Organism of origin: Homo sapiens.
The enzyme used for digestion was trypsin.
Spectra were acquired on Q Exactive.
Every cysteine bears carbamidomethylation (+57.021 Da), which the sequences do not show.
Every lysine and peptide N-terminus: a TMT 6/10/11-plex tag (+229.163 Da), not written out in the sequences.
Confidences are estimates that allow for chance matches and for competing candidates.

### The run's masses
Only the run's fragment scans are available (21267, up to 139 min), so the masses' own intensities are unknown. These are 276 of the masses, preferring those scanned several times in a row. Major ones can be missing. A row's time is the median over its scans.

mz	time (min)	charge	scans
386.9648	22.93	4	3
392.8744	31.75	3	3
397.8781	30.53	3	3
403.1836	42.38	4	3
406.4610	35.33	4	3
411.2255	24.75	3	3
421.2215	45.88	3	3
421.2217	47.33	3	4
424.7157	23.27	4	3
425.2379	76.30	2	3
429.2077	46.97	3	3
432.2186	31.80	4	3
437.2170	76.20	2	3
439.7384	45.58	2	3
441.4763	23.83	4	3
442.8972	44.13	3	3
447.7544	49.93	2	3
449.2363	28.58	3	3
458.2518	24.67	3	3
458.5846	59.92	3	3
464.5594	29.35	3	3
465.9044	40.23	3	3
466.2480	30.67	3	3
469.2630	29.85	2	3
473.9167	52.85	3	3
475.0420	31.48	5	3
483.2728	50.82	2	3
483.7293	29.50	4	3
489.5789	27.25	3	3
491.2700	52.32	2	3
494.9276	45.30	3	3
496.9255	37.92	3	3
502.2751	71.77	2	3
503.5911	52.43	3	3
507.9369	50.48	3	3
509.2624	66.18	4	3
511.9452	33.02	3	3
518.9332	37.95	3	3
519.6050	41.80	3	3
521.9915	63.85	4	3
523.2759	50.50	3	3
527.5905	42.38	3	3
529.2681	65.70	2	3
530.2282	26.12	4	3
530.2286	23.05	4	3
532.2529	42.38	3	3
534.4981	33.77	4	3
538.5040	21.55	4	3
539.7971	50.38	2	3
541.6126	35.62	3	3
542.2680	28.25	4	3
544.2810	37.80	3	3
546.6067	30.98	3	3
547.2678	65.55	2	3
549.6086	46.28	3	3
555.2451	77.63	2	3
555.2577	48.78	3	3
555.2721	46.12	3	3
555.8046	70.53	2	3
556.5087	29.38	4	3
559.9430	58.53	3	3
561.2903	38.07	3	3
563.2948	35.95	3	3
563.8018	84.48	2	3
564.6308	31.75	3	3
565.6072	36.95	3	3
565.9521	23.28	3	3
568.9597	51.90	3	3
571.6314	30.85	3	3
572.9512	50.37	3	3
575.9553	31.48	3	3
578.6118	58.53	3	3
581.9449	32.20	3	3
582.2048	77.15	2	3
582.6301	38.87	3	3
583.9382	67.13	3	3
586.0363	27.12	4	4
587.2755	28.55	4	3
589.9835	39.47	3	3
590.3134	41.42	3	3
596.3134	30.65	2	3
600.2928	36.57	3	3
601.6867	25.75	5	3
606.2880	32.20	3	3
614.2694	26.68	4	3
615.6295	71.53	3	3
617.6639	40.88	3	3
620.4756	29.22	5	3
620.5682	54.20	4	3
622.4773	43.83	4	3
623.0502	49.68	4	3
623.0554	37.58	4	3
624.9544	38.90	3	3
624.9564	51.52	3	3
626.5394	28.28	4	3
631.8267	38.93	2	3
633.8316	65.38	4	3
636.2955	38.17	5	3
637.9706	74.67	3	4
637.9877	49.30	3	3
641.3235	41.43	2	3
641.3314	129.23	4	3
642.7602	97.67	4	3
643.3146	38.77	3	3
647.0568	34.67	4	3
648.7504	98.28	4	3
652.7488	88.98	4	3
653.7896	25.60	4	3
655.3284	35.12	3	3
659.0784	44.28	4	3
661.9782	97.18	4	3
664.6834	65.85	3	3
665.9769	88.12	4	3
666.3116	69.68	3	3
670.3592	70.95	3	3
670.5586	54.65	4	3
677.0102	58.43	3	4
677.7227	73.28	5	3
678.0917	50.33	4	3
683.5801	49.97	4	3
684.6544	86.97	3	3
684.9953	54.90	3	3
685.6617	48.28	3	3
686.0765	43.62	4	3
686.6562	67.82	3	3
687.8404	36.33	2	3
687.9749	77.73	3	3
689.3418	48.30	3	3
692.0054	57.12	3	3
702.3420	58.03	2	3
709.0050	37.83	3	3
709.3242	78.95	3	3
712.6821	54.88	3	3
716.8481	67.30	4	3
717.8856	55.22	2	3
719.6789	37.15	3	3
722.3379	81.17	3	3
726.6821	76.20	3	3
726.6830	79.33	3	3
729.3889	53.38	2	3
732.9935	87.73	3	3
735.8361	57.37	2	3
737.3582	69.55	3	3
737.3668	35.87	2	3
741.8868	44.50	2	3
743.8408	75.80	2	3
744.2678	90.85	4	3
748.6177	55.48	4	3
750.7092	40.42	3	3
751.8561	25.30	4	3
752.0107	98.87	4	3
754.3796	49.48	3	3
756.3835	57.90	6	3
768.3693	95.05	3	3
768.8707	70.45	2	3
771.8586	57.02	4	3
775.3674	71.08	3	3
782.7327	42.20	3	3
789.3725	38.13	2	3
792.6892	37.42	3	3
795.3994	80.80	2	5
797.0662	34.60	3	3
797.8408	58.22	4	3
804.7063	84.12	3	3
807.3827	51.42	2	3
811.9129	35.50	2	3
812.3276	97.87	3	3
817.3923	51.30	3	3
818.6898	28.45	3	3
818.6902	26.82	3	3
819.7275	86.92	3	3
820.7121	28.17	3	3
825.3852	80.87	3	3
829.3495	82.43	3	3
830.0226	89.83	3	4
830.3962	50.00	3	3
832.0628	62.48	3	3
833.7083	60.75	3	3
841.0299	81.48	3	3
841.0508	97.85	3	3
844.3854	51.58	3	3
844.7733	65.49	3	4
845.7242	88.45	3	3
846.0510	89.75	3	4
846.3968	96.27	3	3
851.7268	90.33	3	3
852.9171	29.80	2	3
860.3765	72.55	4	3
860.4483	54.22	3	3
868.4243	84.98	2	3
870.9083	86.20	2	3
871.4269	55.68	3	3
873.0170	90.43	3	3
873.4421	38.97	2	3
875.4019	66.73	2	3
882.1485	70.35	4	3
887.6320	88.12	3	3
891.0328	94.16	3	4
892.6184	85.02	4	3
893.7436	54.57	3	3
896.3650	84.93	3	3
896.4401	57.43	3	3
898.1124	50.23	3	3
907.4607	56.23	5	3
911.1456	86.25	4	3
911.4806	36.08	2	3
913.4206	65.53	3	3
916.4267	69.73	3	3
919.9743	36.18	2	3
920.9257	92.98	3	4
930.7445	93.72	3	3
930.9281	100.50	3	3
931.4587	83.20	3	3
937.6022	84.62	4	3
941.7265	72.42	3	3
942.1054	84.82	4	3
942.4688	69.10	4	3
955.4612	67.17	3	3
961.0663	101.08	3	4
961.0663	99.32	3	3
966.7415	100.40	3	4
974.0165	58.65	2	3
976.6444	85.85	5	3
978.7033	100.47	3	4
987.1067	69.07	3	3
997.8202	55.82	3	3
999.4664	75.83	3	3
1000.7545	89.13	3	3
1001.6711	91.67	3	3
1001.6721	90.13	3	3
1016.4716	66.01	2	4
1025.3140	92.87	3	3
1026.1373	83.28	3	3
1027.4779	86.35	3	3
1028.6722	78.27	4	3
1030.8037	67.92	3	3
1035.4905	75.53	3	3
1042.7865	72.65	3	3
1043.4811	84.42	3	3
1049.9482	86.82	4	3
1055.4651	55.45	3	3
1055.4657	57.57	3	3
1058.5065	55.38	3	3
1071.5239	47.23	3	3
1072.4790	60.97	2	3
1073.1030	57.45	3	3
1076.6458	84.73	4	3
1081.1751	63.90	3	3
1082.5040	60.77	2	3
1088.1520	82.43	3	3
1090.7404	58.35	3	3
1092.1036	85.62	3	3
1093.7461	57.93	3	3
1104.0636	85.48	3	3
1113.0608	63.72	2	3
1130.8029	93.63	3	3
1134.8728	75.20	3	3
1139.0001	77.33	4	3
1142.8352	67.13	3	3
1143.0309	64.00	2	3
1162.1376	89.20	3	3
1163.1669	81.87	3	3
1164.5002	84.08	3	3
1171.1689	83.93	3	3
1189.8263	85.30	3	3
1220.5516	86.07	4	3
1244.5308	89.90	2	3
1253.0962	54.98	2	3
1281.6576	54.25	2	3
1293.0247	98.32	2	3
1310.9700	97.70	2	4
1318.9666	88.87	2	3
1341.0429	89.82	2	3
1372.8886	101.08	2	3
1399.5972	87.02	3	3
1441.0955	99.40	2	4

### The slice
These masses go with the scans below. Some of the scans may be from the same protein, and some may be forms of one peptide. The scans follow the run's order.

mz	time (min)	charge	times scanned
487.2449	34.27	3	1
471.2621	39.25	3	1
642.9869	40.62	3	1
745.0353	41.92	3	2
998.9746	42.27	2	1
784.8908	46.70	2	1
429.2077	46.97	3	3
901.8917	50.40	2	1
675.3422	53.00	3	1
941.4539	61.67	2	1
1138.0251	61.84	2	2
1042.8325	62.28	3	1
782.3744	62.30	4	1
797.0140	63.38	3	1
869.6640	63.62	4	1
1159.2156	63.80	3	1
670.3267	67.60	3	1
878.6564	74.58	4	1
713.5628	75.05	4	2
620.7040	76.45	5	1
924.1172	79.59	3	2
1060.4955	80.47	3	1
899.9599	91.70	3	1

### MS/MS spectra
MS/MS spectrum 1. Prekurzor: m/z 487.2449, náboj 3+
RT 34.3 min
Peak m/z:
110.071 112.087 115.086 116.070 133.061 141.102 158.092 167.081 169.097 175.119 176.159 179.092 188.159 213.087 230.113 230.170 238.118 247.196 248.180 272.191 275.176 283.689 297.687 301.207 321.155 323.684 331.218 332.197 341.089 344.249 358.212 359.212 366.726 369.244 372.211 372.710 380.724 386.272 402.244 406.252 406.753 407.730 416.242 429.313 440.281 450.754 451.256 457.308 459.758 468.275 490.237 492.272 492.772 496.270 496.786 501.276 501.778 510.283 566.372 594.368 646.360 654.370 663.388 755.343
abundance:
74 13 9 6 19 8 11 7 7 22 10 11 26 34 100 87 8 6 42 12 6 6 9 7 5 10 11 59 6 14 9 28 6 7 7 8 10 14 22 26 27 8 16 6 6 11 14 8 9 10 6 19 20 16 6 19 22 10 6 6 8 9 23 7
ID: RAHS(+79.97)CYK
Estimated probability: 50%
Could also be: RAHSCY(+79.97)K (5%); anything else (45%)
Localization is not certain.
From: Zinc finger transcription factor Trps1 (TRPS1, Q9UHF7), if the peptide is right
Explained peaks, assuming the first:
230.170  cleaved tag
110.071  Imm-H
332.197  b4-H3PO4(2+)
663.388  b4-H3PO4
386.272  b1
112.087  Imm-R-NH3
297.687  b3(2+)
457.308  b2
566.372  a3
429.313  a2
440.281  b2-NH3
594.368  b3

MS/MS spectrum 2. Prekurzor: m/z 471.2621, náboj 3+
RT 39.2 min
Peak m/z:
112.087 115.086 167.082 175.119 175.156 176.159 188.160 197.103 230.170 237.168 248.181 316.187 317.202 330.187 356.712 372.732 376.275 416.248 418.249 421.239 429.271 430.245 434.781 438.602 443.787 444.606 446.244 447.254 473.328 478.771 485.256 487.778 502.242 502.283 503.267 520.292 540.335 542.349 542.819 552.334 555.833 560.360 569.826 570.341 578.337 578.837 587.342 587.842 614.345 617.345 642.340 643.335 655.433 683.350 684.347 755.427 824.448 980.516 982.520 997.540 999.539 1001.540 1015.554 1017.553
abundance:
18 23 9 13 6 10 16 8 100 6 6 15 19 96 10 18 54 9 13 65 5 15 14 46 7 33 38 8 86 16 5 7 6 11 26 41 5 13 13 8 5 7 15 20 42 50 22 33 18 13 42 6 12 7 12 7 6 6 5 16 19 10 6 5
ID: SEGRIS(+79.97)PK
Estimated probability: 99%
From: Frizzled-6 (FZD6, O60353)
Explained peaks:
230.170  cleaved tag
330.187  b4(2+)
473.328  y2
421.239  b6-H3PO4(2+)
376.275  y1
438.602  precursor-H3PO4(3+)
642.340  b4-NH3
446.244  b2
503.267  b3
317.202  b1
112.087  Imm-R-NH3
434.781  y6-H3PO4(2+)
418.249  a2
542.349  y3-H3PO4
655.433  y4-H3PO4
755.427  b5-NH3
237.168  y2(2+)
485.256  b3-H2O

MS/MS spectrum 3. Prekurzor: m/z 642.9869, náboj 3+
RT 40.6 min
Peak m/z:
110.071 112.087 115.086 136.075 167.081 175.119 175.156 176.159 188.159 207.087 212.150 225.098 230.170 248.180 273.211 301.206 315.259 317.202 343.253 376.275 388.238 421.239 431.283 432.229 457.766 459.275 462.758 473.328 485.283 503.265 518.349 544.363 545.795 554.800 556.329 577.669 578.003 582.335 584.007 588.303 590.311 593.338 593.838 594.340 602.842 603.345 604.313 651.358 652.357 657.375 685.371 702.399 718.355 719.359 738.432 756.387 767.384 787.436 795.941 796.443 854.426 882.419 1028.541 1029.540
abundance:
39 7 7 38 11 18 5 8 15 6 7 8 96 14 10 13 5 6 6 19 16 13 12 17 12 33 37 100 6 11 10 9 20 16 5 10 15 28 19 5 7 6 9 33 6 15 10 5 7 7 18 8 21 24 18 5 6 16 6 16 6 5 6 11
ID: ASAPERT(+79.97)PS(+79.97)PAPK
Estimated probability: 99%
From: Putative methyltransferase NSUN5C (NSUN5P2, Q63ZY6) (or a close relative)
Explained peaks:
473.328  y2
230.170  cleaved tag
462.758  b7-H3PO4(2+)
459.275  b3
376.275  y1
685.371  b5
388.238  b2
421.239  b6(2+)
301.206  b1
431.283  a3
273.211  a1
544.363  y3
112.087  Imm-R-NH3
657.375  a5
556.329  b4

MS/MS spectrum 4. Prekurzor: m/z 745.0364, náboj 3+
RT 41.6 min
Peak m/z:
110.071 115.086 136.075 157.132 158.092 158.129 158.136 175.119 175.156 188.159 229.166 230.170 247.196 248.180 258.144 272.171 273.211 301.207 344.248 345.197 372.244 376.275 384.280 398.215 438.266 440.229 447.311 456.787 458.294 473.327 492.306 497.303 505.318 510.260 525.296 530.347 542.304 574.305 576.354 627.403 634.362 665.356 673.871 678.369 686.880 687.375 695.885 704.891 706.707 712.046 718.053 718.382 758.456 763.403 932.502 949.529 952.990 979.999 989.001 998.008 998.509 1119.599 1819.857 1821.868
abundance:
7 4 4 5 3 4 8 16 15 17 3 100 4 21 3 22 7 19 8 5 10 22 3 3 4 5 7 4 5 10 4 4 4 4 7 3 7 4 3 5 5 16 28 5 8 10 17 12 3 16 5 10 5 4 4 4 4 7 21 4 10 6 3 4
ID: AHSPAEGASVESSS(+79.97)PGPK
Estimated probability: 35%
Could also be: AHSPAEGAS(+79.97)VESSSPGPK (30%); AHSPAEGASVES(+79.97)SSPGPK (10%); AHSPAEGASVESS(+79.97)SPGPK (10%)
Localization is not certain.
From: Folliculin (FLCN, Q8NFG4)
Explained peaks, assuming the first:
230.170  cleaved tag
376.275  y1
301.207  b1
473.327  y2
273.211  a1
525.296  b3
110.071  Imm-H
627.403  y4
440.229  b7(2+)
438.266  b2
497.303  a3
510.260  b9-H2O(2+)
530.347  y3

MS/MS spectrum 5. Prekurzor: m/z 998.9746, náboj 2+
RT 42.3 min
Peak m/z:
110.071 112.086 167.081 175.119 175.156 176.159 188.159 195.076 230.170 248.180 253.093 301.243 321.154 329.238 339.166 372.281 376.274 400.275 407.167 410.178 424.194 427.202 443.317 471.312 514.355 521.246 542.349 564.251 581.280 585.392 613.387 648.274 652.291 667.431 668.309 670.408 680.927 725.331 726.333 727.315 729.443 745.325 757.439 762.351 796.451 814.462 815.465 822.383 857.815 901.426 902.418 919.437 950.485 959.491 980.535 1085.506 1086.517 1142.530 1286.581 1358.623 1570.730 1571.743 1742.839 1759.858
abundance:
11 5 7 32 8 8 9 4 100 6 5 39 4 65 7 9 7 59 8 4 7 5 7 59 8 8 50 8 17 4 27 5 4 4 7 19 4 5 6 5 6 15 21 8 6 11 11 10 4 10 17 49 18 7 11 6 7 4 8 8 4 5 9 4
ID: VAAAAGSGPS(+79.97)PPGSPGHDR
Estimated probability: 99%
From: Phosphatidylinositol 4-kinase type 2-alpha (PI4K2A, Q9BTU6)
Explained peaks:
230.170  cleaved tag
329.238  b1
400.275  b2
471.312  b3
542.349  b4
919.437  y9
301.243  a1
175.119  y1
613.387  b5
757.439  b7
670.408  b6
581.280  y5
902.418  y9-NH3
980.535  b10-H3PO4
815.465  b8 M+1
110.071  Imm-H
814.462  b8
822.383  y8
901.426  y9-H2O
372.281  a2
564.251  y5-NH3
407.167  int. PGHD
514.355  a4
1286.581  y14-H3PO4
443.317  a3
339.166  int. PPGS
1086.517  y11-H3PO4 M+1
668.309  y6
729.443  a7
1085.506  y11-H3PO4
796.451  b8-H2O
253.093  int. HD
1571.743  b16 M+1
427.202  y3
112.086  Imm-R-NH3
725.331  y7
1142.530  y12-H3PO4
585.392  a5
1570.730  b16
410.178  y3-NH3

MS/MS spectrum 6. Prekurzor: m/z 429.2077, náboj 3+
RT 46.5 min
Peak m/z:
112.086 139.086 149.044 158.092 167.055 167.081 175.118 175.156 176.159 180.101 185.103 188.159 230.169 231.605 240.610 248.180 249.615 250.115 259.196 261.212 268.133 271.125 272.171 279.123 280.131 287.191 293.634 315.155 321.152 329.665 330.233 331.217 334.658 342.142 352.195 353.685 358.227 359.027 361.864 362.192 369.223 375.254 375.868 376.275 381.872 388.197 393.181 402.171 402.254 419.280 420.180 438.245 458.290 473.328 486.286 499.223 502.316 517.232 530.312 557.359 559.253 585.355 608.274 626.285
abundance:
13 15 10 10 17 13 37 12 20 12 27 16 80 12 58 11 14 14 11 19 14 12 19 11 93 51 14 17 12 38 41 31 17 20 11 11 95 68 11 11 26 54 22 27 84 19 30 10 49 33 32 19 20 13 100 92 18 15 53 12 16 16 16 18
ID: TS(+79.97)DRDLNR
Estimated probability: 85%
Could also be: T(+79.97)SDRDLNR (5%)
Localization is not certain.
From: Cyclic nucleotide-gated channel alpha-3 (CNGA3, Q16281)
Explained peaks, assuming the first:
499.223  b6(2+)
230.169  cleaved tag
402.254  y3
175.118  y1
331.217  b1
112.086  Imm-R-NH3
158.092  y1-NH3

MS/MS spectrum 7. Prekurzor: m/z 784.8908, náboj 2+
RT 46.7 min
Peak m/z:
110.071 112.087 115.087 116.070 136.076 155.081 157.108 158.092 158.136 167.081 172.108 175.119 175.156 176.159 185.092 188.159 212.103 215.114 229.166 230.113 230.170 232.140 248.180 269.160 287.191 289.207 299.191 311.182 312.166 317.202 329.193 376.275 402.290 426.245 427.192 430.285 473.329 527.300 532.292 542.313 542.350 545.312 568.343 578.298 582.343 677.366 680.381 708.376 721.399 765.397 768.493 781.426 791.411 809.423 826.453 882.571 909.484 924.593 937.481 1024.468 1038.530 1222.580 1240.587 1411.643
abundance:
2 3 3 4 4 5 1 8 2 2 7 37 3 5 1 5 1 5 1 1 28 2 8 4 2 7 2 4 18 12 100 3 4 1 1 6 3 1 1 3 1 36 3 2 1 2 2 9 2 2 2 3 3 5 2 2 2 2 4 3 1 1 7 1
ID: SLDYTQTSDPGR
Estimated probability: 99%
From: Regulator of microtubule dynamics protein 3 (RMDN3, Q96TC7)
Explained peaks:
329.193  y3
175.119  y1
545.312  b3
230.170  cleaved tag
312.166  y3-NH3
317.202  b1
708.376  b4
158.092  y1-NH3
1240.587  b9
289.207  a1
430.285  b2
809.423  b5
155.081  int. PG
215.114  y2-NH3
402.290  a2
937.481  b6
311.182  y3-H2O
136.076  Imm-Y
112.087  Imm-R-NH3
781.426  a5
1024.468  y9
791.411  b5-H2O
680.381  a4
232.140  y2
909.484  a6
1038.530  b7
230.113  int. TQ
1222.580  b9-H2O
157.108  y1-H2O
212.103  int. TQ-H2O
427.192  y4-NH3
527.300  b3-H2O

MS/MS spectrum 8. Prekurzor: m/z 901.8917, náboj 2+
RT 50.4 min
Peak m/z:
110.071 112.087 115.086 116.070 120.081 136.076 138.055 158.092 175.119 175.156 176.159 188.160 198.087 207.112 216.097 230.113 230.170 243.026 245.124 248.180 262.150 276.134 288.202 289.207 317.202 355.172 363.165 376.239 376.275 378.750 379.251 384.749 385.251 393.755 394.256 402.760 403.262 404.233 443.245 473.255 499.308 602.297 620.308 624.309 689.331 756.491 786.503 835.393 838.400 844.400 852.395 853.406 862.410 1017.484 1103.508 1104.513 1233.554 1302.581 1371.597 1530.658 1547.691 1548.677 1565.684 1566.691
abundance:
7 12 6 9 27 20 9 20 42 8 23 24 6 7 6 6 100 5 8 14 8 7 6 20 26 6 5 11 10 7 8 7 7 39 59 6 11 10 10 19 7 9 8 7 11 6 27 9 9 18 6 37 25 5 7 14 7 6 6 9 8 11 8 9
ID: SSS(+79.97)ESYTQSFQSR
Estimated probability: 65%
Could also be: SSSES(+79.97)YTQSFQSR (25%)
Localization is not certain.
From: Phosphatidylinositol 4-kinase type 2-alpha (PI4K2A, Q9BTU6)
Explained peaks, assuming the first:
230.170  cleaved tag
175.119  y1
120.081  Imm-F
317.202  b1
158.092  y1-NH3
289.207  a1
136.076  Imm-Y
473.255  b3-H3PO4
112.087  Imm-R-NH3
376.239  a2
689.331  b5-H3PO4
404.233  b2
602.297  b4-H3PO4
262.150  y2
245.124  y2-NH3
624.309  y5
1103.508  y9
852.395  b6-H3PO4
363.165  int. QSF

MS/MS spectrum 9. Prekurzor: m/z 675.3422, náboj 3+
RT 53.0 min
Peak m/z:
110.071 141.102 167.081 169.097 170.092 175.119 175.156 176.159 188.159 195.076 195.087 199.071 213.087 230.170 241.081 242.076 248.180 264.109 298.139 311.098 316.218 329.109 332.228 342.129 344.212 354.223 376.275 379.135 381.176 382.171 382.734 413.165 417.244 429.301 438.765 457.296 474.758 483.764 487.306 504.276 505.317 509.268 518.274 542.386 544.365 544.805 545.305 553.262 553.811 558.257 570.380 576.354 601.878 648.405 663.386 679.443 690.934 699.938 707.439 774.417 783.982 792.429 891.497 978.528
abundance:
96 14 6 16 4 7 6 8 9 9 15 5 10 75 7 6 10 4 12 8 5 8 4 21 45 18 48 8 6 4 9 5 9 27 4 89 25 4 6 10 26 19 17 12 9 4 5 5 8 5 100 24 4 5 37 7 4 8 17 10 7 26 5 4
ID: NIIHGS(+79.97)DSVESAEK
Estimated probability: 99%
From: Nucleoside diphosphate kinase A (NME1, P15531)
Explained peaks:
570.380  b3
110.071  Imm-H
457.296  b2
230.170  cleaved tag
376.275  y1
344.212  b1
663.386  y4
429.301  a2
505.317  y2
792.429  y5
474.758  b7-H3PO4(2+)
576.354  y3
354.223  b4(2+)
518.274  b8-H3PO4(2+)
707.439  b4
195.087  int. HG
542.386  a3
774.417  y5-H2O
417.244  b6-H3PO4(2+)
382.734  b5(2+)
679.443  a4
487.306  y2-H2O
891.497  y6
316.218  a1
558.257  b8-H2O(2+)
978.528  y7

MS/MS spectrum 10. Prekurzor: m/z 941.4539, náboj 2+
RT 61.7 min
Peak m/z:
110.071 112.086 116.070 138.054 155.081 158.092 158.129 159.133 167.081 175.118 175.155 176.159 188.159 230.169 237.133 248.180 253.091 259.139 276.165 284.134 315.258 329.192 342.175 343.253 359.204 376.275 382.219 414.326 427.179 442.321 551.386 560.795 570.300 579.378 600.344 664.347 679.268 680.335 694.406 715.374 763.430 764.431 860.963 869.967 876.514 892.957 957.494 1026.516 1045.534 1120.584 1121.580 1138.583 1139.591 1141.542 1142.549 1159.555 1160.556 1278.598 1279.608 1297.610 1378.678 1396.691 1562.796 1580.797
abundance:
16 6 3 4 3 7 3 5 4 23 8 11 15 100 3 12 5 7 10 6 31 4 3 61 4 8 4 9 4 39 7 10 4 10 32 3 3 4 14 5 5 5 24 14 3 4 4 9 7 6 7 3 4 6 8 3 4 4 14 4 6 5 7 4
ID: LVHDS(+79.97)LEDLQM(+15.99)TR
Estimated probability: 99%
From: Polyamine-transporting ATPase 13A3 (ATP13A3, Q9H7F0)
Explained peaks:
230.169  cleaved tag
343.253  b1
442.321  b2
600.344  y5-CH4SO
315.258  a1
175.118  y1
110.071  Imm-H
694.406  b4
579.378  b3
276.165  y2
560.795  b8-H3PO4(2+)
414.326  a2
158.092  y1-NH3
259.139  y2-NH3
551.386  a3
1121.580  b8-H3PO4 M+1
1120.584  b8-H3PO4
112.086  Imm-R-NH3
715.374  y6-CH4SO
763.430  b5-H3PO4
359.204  y3-CH4SO
957.494  y8-CH4SO
664.347  y5
876.514  b6-H3PO4

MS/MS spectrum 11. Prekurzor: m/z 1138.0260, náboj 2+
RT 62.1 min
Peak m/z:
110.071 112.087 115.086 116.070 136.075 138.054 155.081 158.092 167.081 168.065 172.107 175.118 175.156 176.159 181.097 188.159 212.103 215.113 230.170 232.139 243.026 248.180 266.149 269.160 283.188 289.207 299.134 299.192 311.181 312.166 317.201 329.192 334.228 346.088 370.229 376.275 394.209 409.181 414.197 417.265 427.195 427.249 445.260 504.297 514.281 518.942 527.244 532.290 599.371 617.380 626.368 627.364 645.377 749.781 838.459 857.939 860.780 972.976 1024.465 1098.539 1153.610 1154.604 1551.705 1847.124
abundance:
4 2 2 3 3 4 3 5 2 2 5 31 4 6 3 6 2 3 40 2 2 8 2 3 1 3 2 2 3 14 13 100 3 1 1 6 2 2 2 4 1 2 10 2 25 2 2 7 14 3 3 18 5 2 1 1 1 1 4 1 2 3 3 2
Against scan 7, the neutral mass is about 706.27 Da heavier. Recurring here: scan 7's b1, y1, y2, y3 and y9.
ID: SQSLPNS(+79.97)LDYTQTSDPGR
Estimated probability: 85%
Could also be: anything else (15%)
From: Regulator of microtubule dynamics protein 3 (RMDN3, Q96TC7)
Explained peaks:
329.192  y3
230.170  cleaved tag
175.118  y1
514.281  b3-H2O
627.364  b4-H2O
312.166  y3-NH3
317.201  b1
445.260  b2
532.290  b3
158.092  y1-NH3
645.377  b4
417.265  a2
1024.465  y9
215.113  y2-NH3
136.075  Imm-Y
289.207  a1
155.081  int. PG
311.181  y3-H2O
617.380  a4
212.103  int. PN
112.087  Imm-R-NH3
504.297  a3
427.249  b2-H2O
1153.610  b9-H3PO4
232.139  y2
427.195  y4-NH3
838.459  b6-H2O

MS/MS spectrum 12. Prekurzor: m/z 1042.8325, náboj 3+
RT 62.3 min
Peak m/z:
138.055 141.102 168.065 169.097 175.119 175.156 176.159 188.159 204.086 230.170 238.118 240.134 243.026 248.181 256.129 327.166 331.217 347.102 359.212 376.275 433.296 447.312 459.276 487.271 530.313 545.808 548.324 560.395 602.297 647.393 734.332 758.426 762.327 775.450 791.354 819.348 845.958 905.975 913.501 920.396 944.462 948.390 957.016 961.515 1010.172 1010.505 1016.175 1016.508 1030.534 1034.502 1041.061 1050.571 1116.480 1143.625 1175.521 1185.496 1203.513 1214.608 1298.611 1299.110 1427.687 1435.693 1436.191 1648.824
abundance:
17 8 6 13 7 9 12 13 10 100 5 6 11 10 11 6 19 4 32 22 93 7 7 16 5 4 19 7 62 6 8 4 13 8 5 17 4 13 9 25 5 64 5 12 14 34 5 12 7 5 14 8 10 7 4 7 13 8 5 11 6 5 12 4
ID: EQDCGEPASPAASISRLS(+79.97)GEQVDGK
Estimated probability: 85%
Could also be: EQDCGEPASPAASIS(+79.97)RLSGEQVDGK (5%); EQDCGEPASPAAS(+79.97)ISRLSGEQVDGK (5%)
Localization is not certain.
From: Frizzled-6 (FZD6, O60353)
Explained peaks, assuming the first:
230.170  cleaved tag
433.296  y2
948.390  b6
602.297  b3
1010.505  precursor-H3PO4(3+) M+1
359.212  b1
920.396  a6
376.275  y1
331.217  a1
548.324  y3
819.348  b5
487.271  b2
1041.061  y19-H3PO4(2+)
1010.172  precursor-H3PO4(3+)
762.327  b4
1203.513  b9
169.097  int. PA
961.515  y7
256.129  int. PAS
1299.110  b23-H3PO4(2+) M+1
1116.480  b8
913.501  y16-H3PO4(2+)
775.450  y5
734.332  a4
141.102  int. PA-CO
459.276  a2
1030.534  y8-H3PO4
1143.625  y9-H3PO4
1185.496  b9-H2O
647.393  y4
327.166  int. ASPA
240.134  int. PAA
1034.502  b18-H3PO4(2+)
791.354  a5
238.118  int. PAS-H2O
1298.611  b23-H3PO4(2+)
530.313  y3-H2O
957.016  y17-H3PO4(2+)
758.426  y5-NH3
1175.521  a9
347.102  int. CGE

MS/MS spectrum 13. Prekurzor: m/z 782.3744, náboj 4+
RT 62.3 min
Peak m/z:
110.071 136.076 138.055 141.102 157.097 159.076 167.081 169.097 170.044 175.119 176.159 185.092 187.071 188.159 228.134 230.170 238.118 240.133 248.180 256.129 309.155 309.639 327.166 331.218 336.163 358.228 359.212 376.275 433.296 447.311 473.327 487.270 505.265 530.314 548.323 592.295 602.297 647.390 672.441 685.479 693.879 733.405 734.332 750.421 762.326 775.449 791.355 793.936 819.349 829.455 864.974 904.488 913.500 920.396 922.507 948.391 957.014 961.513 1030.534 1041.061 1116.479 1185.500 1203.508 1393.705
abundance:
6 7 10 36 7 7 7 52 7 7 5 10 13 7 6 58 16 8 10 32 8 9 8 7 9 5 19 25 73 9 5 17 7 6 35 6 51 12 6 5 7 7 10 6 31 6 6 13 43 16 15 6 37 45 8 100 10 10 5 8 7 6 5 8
Same neutral mass as scan 12, at another charge and at about the same time. Shared peaks include that scan's b8, b9, y1, y2, y3, y4, y5 and y7.
ID: EQDCGEPASPAASISRLS(+79.97)GEQVDGK
Estimated probability: 65%
Could also be: EQDCGEPASPAASIS(+79.97)RLSGEQVDGK (30%)
Localization is not certain.
From: Frizzled-6 (FZD6, O60353)
Explained peaks, assuming the first:
948.391  b6
433.296  y2
230.170  cleaved tag
169.097  int. PA
602.297  b3
920.396  a6
819.349  b5
913.500  y16-H3PO4(2+)
141.102  int. PA-CO
548.323  y3
256.129  int. PAS
762.326  b4
376.275  y1
359.212  b1
487.270  b2
238.118  int. PAS-H2O
829.455  y14-H3PO4(2+)
864.974  y15-H3PO4(2+)
793.936  y13-H3PO4(2+)
187.071  int. GE
647.390  y4
734.332  a4
961.513  y7
957.014  y17-H3PO4(2+)
185.092  int. SP
240.133  int. PAA
327.166  int. ASPA
1041.061  y19-H3PO4(2+)
693.879  y11-H3PO4(2+)
157.097  int. SP-CO
167.081  int. SP-H2O
1116.479  b8
159.076  int. AS
331.218  a1
904.488  y6
228.134  int. QV
1185.500  b9-H2O
530.314  y3-H2O
750.421  y12-H3PO4(2+)
791.355  a5
775.449  y5
1203.508  b9
1030.534  y8-H3PO4

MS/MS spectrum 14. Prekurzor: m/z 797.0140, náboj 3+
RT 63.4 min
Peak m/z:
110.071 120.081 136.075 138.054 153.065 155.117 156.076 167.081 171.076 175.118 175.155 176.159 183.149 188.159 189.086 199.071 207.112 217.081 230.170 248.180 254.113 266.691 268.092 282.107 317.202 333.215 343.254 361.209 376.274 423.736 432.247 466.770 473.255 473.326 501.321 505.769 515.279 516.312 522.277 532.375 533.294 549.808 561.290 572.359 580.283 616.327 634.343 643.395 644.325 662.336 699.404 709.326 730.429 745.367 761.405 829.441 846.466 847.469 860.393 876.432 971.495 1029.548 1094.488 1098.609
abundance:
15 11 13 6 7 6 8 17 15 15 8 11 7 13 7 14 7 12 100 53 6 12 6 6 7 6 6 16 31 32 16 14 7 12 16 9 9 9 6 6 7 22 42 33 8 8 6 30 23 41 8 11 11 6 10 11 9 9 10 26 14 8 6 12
ID: RFPTDY(+79.97)ASTSEDEFGSNR with an M+1 precursor
Estimated probability: 35%
Could also be: RFPTDYAS(+79.97)TSEDEFGSNR with an M+1 precursor (10%); RFPTDYASTS(+79.97)EDEFGSNR with an M+1 precursor (10%); RFPTDYAST(+79.97)SEDEFGSNR with an M+1 precursor (5%); anything else (40%)
Localization is not certain.
From: Centrosomal protein of 170 kDa (CEP170, Q5SW79), if the peptide is right
Explained peaks, assuming the first:
230.170  cleaved tag
423.736  b5(2+)
175.118  y1
136.075  Imm-Y
709.326  y6
829.441  b5-NH3
120.081  Imm-F
516.312  b2-NH3
847.469  b5 M+1
846.466  b5
580.283  y5

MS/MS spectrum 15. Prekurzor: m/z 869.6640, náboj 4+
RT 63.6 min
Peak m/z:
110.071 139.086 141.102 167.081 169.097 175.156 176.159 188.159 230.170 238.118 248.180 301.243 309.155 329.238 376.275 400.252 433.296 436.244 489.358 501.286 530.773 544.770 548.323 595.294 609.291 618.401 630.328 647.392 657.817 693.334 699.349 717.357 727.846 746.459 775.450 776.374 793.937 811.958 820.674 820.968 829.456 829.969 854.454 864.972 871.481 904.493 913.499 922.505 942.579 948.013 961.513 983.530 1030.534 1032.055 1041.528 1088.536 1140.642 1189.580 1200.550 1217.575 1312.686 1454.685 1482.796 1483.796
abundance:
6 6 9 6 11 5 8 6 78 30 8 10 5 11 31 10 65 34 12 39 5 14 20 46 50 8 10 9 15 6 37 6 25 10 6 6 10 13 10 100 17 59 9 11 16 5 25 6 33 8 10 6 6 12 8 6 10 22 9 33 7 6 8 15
ID: LREQDCGEPAS(+79.97)PAASISRLS(+79.97)GEQVDGK
Estimated probability: 40%
Could also be: LREQDCGEPAS(+79.97)PAASIS(+79.97)RLSGEQVDGK (30%); LREQDCGEPAS(+79.97)PAAS(+79.97)ISRLSGEQVDGK (25%)
Localization is not certain.
From: Frizzled-6 (FZD6, O60353)
Explained peaks, assuming the first:
230.170  cleaved tag
433.296  y2
609.291  b8(2+)
699.349  y10(2+)
436.244  b5(2+)
1217.575  b8
376.275  y1
727.846  b11-H3PO4(2+)
913.499  y16-H3PO4(2+)
1189.580  a8
548.323  y3
829.456  y14-H3PO4(2+)
871.481  b5
657.817  b9(2+)
544.770  b7(2+)
169.097  int. PA
864.972  y15-H3PO4(2+)
961.513  y7
793.937  y13-H3PO4(2+)
141.102  int. PA-CO
647.392  y4
854.454  b5-NH3
1200.550  b8-NH3
1030.534  y8-H3PO4
693.334  b10(2+)
1088.536  b7
775.450  y5
1454.685  b11-H3PO4
776.374  b12-H3PO4(2+)
904.493  y6

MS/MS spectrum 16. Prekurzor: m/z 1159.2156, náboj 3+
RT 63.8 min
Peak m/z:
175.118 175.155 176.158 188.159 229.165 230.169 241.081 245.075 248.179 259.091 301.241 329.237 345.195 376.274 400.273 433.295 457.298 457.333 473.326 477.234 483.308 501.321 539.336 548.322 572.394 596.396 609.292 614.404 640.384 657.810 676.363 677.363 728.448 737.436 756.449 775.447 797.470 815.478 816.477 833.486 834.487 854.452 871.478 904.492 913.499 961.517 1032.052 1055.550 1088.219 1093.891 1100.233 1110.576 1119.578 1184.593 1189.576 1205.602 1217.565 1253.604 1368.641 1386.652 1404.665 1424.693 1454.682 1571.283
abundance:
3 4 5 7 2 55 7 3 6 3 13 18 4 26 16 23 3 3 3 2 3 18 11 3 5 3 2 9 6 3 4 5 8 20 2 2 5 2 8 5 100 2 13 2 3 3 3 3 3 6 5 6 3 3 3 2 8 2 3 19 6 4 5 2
ID: LREQDCGEPAS(+79.97)PAASIS(+79.97)RLSGEQVDGK
Estimated probability: 30%
Could also be: LREQDCGEPAS(+79.97)PAAS(+79.97)ISRLSGEQVDGK (30%); LREQDCGEPAS(+79.97)PAASISRLS(+79.97)GEQVDGK (25%)
Localization is not certain.
From: Frizzled-6 (FZD6, O60353)
Explained peaks, assuming the first:
230.169  cleaved tag
376.274  y1
433.295  y2
871.478  b5
1217.565  b8
1454.682  b11-H3PO4
1368.641  b10-NH3
913.499  y16-H3PO4(2+)
961.517  y7
1189.576  a8
548.322  y3
657.810  b9(2+)
756.449  b4
904.492  y6
775.447  y5
854.452  b5-NH3
609.292  b8(2+)

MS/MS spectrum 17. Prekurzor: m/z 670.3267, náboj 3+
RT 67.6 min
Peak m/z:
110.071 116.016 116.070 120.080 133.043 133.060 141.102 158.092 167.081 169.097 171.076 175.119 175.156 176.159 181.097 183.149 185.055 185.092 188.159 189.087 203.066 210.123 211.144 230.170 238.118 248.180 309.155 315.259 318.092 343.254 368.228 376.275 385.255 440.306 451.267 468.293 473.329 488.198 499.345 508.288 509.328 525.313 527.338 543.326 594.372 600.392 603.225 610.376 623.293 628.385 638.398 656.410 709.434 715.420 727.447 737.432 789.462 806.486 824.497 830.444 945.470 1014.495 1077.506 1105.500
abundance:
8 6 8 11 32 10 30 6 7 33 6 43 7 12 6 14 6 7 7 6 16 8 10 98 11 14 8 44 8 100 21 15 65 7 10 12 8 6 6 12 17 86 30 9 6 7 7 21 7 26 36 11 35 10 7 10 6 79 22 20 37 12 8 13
ID: LPSTSDDCPAIGT(+79.97)PLR
Estimated probability: 99%
From: Mediator of RNA polymerase II transcription subunit 1 (MED1, Q15648)
Explained peaks:
343.254  b1
230.170  cleaved tag
525.313  y5-H3PO4
806.486  y8-H3PO4
385.255  y3
315.259  a1
175.119  y1
945.470  b7
638.398  y6-H3PO4
709.434  y7-H3PO4
169.097  int. PA
133.043  Imm-C(cam)
527.338  b3
141.102  int. PA-CO
628.385  b4
368.228  y3-NH3
610.376  b4-H2O
830.444  b6
509.328  b3-H2O
203.066  int. SD
183.149  int. PL-CO
1105.500  b8
468.293  y4-H3PO4
211.144  int. PL
715.420  b5
1077.506  a8
318.092  int. SDD
167.081  int. PS-H2O
600.392  a4
185.092  int. PS
440.306  b2
603.225  int. PSTSDD
623.293  y5
488.198  int. PSTSD
499.345  a3
189.087  int. ST
158.092  y1-NH3
171.076  int. ST-H2O
185.055  int. SD-H2O

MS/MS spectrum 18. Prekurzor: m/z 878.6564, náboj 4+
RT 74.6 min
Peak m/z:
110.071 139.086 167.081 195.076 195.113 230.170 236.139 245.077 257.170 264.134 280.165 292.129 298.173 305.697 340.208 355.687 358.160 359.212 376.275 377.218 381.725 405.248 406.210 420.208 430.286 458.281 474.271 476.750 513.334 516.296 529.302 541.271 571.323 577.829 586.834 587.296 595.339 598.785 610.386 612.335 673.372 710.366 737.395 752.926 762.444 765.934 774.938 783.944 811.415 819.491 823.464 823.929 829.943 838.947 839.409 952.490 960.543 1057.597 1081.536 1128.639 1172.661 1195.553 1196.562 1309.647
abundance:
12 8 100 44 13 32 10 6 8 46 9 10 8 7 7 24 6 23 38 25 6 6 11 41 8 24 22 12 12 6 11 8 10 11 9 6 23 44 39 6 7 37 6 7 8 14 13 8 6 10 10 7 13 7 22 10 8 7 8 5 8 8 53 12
ID: EVHDELEDLPS(+79.97)PPPPLS(+79.97)PPPTTS(+79.97)PHK
Estimated probability: 90%
From: Gephyrin (GPHN, Q9NQX3)
Explained peaks:
1196.562  b8
598.785  b8(2+)
420.208  b5(2+)
610.386  y3
376.275  y1
710.366  b4
230.170  cleaved tag
458.281  b2
355.687  b4(2+)
595.339  b3
359.212  b1
839.409  b5
195.113  int. PP
1309.647  b9
476.750  b6(2+)
110.071  Imm-H
513.334  y2
952.490  b6
586.834  y9-H3PO4(2+)
257.170  y2(2+)
1172.661  y9-H3PO4
1081.536  b7
430.286  a2
298.173  b3(2+)
541.271  b7(2+)
823.929  y13-H3PO4(2+)
340.208  y4-H3PO4(2+)
305.697  y3(2+)
405.248  int. PPPL
811.415  a5
245.077  int. DE
587.296  y8(2+)
358.160  int. DEL

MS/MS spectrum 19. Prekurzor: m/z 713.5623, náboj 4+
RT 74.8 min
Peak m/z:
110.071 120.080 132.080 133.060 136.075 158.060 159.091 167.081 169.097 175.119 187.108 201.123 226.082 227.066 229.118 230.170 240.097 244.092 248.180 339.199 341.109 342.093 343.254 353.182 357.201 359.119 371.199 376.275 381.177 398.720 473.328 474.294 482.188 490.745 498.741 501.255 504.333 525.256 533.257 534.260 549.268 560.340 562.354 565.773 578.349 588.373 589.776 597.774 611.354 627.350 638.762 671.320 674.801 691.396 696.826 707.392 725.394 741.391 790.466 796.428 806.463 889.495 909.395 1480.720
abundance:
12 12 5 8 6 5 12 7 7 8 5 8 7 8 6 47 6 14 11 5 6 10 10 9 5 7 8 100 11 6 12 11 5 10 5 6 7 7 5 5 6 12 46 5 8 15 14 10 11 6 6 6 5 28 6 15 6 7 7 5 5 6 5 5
ID: LMHNAS(+79.97)DS(+79.97)EVDQDDVVEW(+15.99)K
Estimated probability: 55%
Could also be: LM(+15.99)HNAS(+79.97)DS(+79.97)EVDQDDVVEWK (45%)
Localization is not certain.
From: Activity-dependent neuroprotector homeobox protein (ADNP, Q9H2P0)
Explained peaks, assuming the first:
376.275  y1
230.170  cleaved tag
707.392  y3
159.091  Imm-W
110.071  Imm-H
560.340  y2-H2O
474.294  b2
611.354  b3
343.254  b1
490.745  b7-H3PO4(2+)
578.349  y2
359.119  int. DQD
725.394  b4
638.762  b9-H3PO4(2+)
398.720  b5(2+)
796.428  b5
806.463  y4

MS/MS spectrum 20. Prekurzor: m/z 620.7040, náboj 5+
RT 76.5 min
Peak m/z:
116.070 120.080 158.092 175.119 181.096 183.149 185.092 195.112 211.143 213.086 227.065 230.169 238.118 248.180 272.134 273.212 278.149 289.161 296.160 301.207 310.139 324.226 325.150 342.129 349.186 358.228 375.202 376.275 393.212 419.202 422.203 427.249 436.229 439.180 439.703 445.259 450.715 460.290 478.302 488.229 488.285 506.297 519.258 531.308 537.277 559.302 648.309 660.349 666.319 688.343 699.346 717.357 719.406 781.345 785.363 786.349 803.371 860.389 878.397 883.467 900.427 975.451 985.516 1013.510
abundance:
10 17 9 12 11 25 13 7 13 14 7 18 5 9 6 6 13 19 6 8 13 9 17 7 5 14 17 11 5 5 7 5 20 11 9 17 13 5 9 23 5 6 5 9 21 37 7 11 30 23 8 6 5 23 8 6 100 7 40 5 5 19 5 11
ID: AGSNEDPILAPSGT(+79.97)PPPTIPPDETFGGR
Estimated probability: 60%
Could also be: AGSNEDPILAPS(+79.97)GTPPPTIPPDETFGGR (20%); AGSNEDPILAPSGTPPPT(+79.97)IPPDETFGGR (20%)
Localization is not certain.
From: Proline-, glutamic acid- and leucine-rich protein 1 (PELP1, Q8IZL8)
Explained peaks, assuming the first:
803.371  b6
878.397  y8
559.302  b4
666.319  y6
183.149  int. PI-CO
688.343  b5
488.229  y9(2+)
781.345  y7
537.277  y5
436.229  y4
289.161  y3
975.451  y9
230.169  cleaved tag
445.259  b3
120.080  Imm-F
325.150  y6-NH3(2+)
213.086  int. DP
358.228  b2
310.139  int. PPD
278.149  int. PPT-H2O
211.143  int. PI
185.092  int. PS
175.119  y1
660.349  a5
439.180  int. PPDE
1013.510  b8
158.092  y1-NH3
324.226  int. PIL
531.308  a4
439.703  y8(2+)
785.363  b6-H2O
301.207  b1
342.129  int. EDP
648.309  y6-H2O
860.389  y8-H2O
195.112  int. PP
273.212  a1
506.297  int. PPPTI
786.349  b6-NH3
296.160  int. PPT
272.134  y3-NH3
427.249  b3-H2O
900.427  b7
419.202  y4-NH3
985.516  a8
393.212  int. PPPT

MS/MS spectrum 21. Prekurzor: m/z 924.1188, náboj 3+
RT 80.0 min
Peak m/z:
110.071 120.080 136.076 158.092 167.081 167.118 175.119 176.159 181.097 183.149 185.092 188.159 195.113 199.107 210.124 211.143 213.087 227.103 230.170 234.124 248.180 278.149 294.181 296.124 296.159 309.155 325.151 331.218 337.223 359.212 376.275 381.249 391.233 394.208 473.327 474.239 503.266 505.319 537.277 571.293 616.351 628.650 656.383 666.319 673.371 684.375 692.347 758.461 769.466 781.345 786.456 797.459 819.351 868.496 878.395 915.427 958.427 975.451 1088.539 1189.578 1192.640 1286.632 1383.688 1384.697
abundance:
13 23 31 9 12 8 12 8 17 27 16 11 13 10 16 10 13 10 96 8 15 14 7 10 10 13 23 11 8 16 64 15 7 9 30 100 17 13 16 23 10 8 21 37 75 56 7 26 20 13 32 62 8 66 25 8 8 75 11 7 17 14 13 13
ID: EDPILAPSGT(+79.97)PPPTIPPDETFGGR
Estimated probability: 70%
Could also be: EDPILAPS(+79.97)GTPPPTIPPDETFGGR (25%)
Localization is not certain.
From: Proline-, glutamic acid- and leucine-rich protein 1 (PELP1, Q8IZL8)
Explained peaks, assuming the first:
474.239  b2
230.170  cleaved tag
975.451  y9
868.496  b6
797.459  b5
684.375  b4
666.319  y6
183.149  int. PI-CO
878.395  y8
571.293  b3
120.080  Imm-F
325.151  y6-NH3(2+)
656.383  a4
769.466  a5
1192.640  b10-H3PO4
181.097  int. PT-H2O
185.092  int. PS
359.212  b1
537.277  y5
1286.632  y12
278.149  int. PPT-H2O
1384.697  y13 M+1
1383.688  y13
213.087  int. DP
195.113  int. PP
781.345  y7
175.119  y1
167.081  int. PS-H2O
1088.539  y10
331.218  a1
296.159  int. PPT
199.107  int. PT
211.143  int. PI
158.092  y1-NH3
167.118  int. PP-CO
958.427  y9-NH3
692.347  y13(2+)
1189.578  y11

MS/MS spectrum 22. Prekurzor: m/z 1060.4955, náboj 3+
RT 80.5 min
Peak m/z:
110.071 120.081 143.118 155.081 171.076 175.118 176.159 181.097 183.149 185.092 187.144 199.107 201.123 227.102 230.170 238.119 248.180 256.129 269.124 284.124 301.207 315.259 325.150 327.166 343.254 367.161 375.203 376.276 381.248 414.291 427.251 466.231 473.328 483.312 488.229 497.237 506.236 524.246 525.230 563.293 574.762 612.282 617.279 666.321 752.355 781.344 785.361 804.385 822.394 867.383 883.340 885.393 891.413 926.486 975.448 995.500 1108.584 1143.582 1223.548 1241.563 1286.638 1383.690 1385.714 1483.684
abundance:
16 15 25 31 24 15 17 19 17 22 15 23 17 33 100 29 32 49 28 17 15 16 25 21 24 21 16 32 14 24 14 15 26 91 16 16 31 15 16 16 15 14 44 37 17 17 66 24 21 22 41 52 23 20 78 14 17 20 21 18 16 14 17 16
ID: AGS(+79.97)NEDPILAPSGT(+79.97)PPPTIPPDETFGGR
Estimated probability: 70%
Could also be: AGS(+79.97)NEDPILAPS(+79.97)GTPPPTIPPDETFGGR (15%)
Localization is not certain.
From: Proline-, glutamic acid- and leucine-rich protein 1 (PELP1, Q8IZL8)
Explained peaks, assuming the first:
230.170  cleaved tag
975.448  y9
785.361  b6-H3PO4
256.129  int. APS
883.340  b6
666.321  y6
238.119  int. APS-H2O
325.150  y6-NH3(2+)
1108.584  b9-H3PO4
781.344  y7
488.229  y9(2+)
1286.638  y12
497.237  a3
525.230  b3
175.118  y1
301.207  b1
120.081  Imm-F
995.500  b8-H3PO4
427.251  b3-H3PO4
1383.690  y13

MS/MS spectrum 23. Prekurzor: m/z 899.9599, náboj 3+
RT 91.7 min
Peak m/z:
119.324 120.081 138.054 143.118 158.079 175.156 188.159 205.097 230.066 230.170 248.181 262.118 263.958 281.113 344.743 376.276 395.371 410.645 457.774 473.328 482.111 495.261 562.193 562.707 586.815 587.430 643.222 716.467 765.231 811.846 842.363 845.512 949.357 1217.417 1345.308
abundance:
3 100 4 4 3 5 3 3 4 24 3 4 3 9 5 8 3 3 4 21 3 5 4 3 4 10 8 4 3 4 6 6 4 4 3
ID: unassigned

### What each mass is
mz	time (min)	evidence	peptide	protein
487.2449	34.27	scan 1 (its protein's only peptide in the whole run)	RAHS(+79.97)CYK (uncertain)	TRPS1, if the peptide is right (rests on one peptide)
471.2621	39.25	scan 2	SEGRIS(+79.97)PK	FZD6
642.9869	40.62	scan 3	ASAPERT(+79.97)PS(+79.97)PAPK	NSUN5P2 (or a close relative)
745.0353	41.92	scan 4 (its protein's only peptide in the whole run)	AHSPAEGASVESSS(+79.97)PGPK (site uncertain)	FLCN (rests on one peptide)
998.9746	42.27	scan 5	VAAAAGSGPS(+79.97)PPGSPGHDR	PI4K2A
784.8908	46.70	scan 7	SLDYTQTSDPGR	RMDN3
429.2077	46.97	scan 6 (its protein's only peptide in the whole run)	TS(+79.97)DRDLNR (site uncertain)	CNGA3 (rests on one peptide)
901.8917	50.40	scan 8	SSS(+79.97)ESYTQSFQSR (site uncertain)	PI4K2A
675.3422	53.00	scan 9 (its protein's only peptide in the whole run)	NIIHGS(+79.97)DSVESAEK	NME1 (rests on one peptide)
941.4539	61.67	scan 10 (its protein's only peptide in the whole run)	LVHDS(+79.97)LEDLQM(+15.99)TR	ATP13A3 (rests on one peptide)
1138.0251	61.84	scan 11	SQSLPNS(+79.97)LDYTQTSDPGR	RMDN3
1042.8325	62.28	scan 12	EQDCGEPASPAASISRLS(+79.97)GEQVDGK (site uncertain)	FZD6
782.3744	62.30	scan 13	EQDCGEPASPAASISRLS(+79.97)GEQVDGK (site uncertain)	FZD6
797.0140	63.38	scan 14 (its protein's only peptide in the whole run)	RFPTDY(+79.97)ASTSEDEFGSNR with an M+1 precursor (only a guess)	CEP170, if the peptide is right (rests on one peptide)
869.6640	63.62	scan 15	LREQDCGEPAS(+79.97)PAASISRLS(+79.97)GEQVDGK (site uncertain)	FZD6
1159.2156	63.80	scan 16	LREQDCGEPAS(+79.97)PAASIS(+79.97)RLSGEQVDGK (site uncertain)	FZD6
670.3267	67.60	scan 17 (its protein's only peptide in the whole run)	LPSTSDDCPAIGT(+79.97)PLR	MED1 (rests on one peptide)
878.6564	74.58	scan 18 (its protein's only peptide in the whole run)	EVHDELEDLPS(+79.97)PPPPLS(+79.97)PPPTTS(+79.97)PHK	GPHN (rests on one peptide)
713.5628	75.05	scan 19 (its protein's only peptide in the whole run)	LMHNAS(+79.97)DS(+79.97)EVDQDDVVEW(+15.99)K (site uncertain)	ADNP (rests on one peptide)
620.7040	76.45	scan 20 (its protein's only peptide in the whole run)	AGSNEDPILAPSGT(+79.97)PPPTIPPDETFGGR (site uncertain)	PELP1 (rests on one peptide)
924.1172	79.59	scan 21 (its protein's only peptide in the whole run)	EDPILAPSGT(+79.97)PPPTIPPDETFGGR (site uncertain)	PELP1 (rests on one peptide)
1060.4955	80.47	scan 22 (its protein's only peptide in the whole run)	AGS(+79.97)NEDPILAPSGT(+79.97)PPPTIPPDETFGGR (site uncertain)	PELP1 (rests on one peptide)
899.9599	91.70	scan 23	unassigned	-

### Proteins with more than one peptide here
- Scans 2, 12, 13, 15 and 16: 3 peptides of Frizzled-6 (FZD6, O60353). These scans cover residues 610-636 and 648-655 of its 706 residues.
- Scans 5 and 8: 2 peptides of Phosphatidylinositol 4-kinase type 2-alpha (PI4K2A, Q9BTU6). These scans cover residues 38-56 and 460-472 of its 479 residues.
- Scans 7 and 11: 2 peptides of Regulator of microtubule dynamics protein 3 (RMDN3, Q96TC7). These scans cover residues 44-61 of its 470 residues.
- Scans 20, 21 and 22: 2 peptides of Proline-, glutamic acid- and leucine-rich protein 1 (PELP1, Q8IZL8). These scans cover residues 732-759 of its 1130 residues.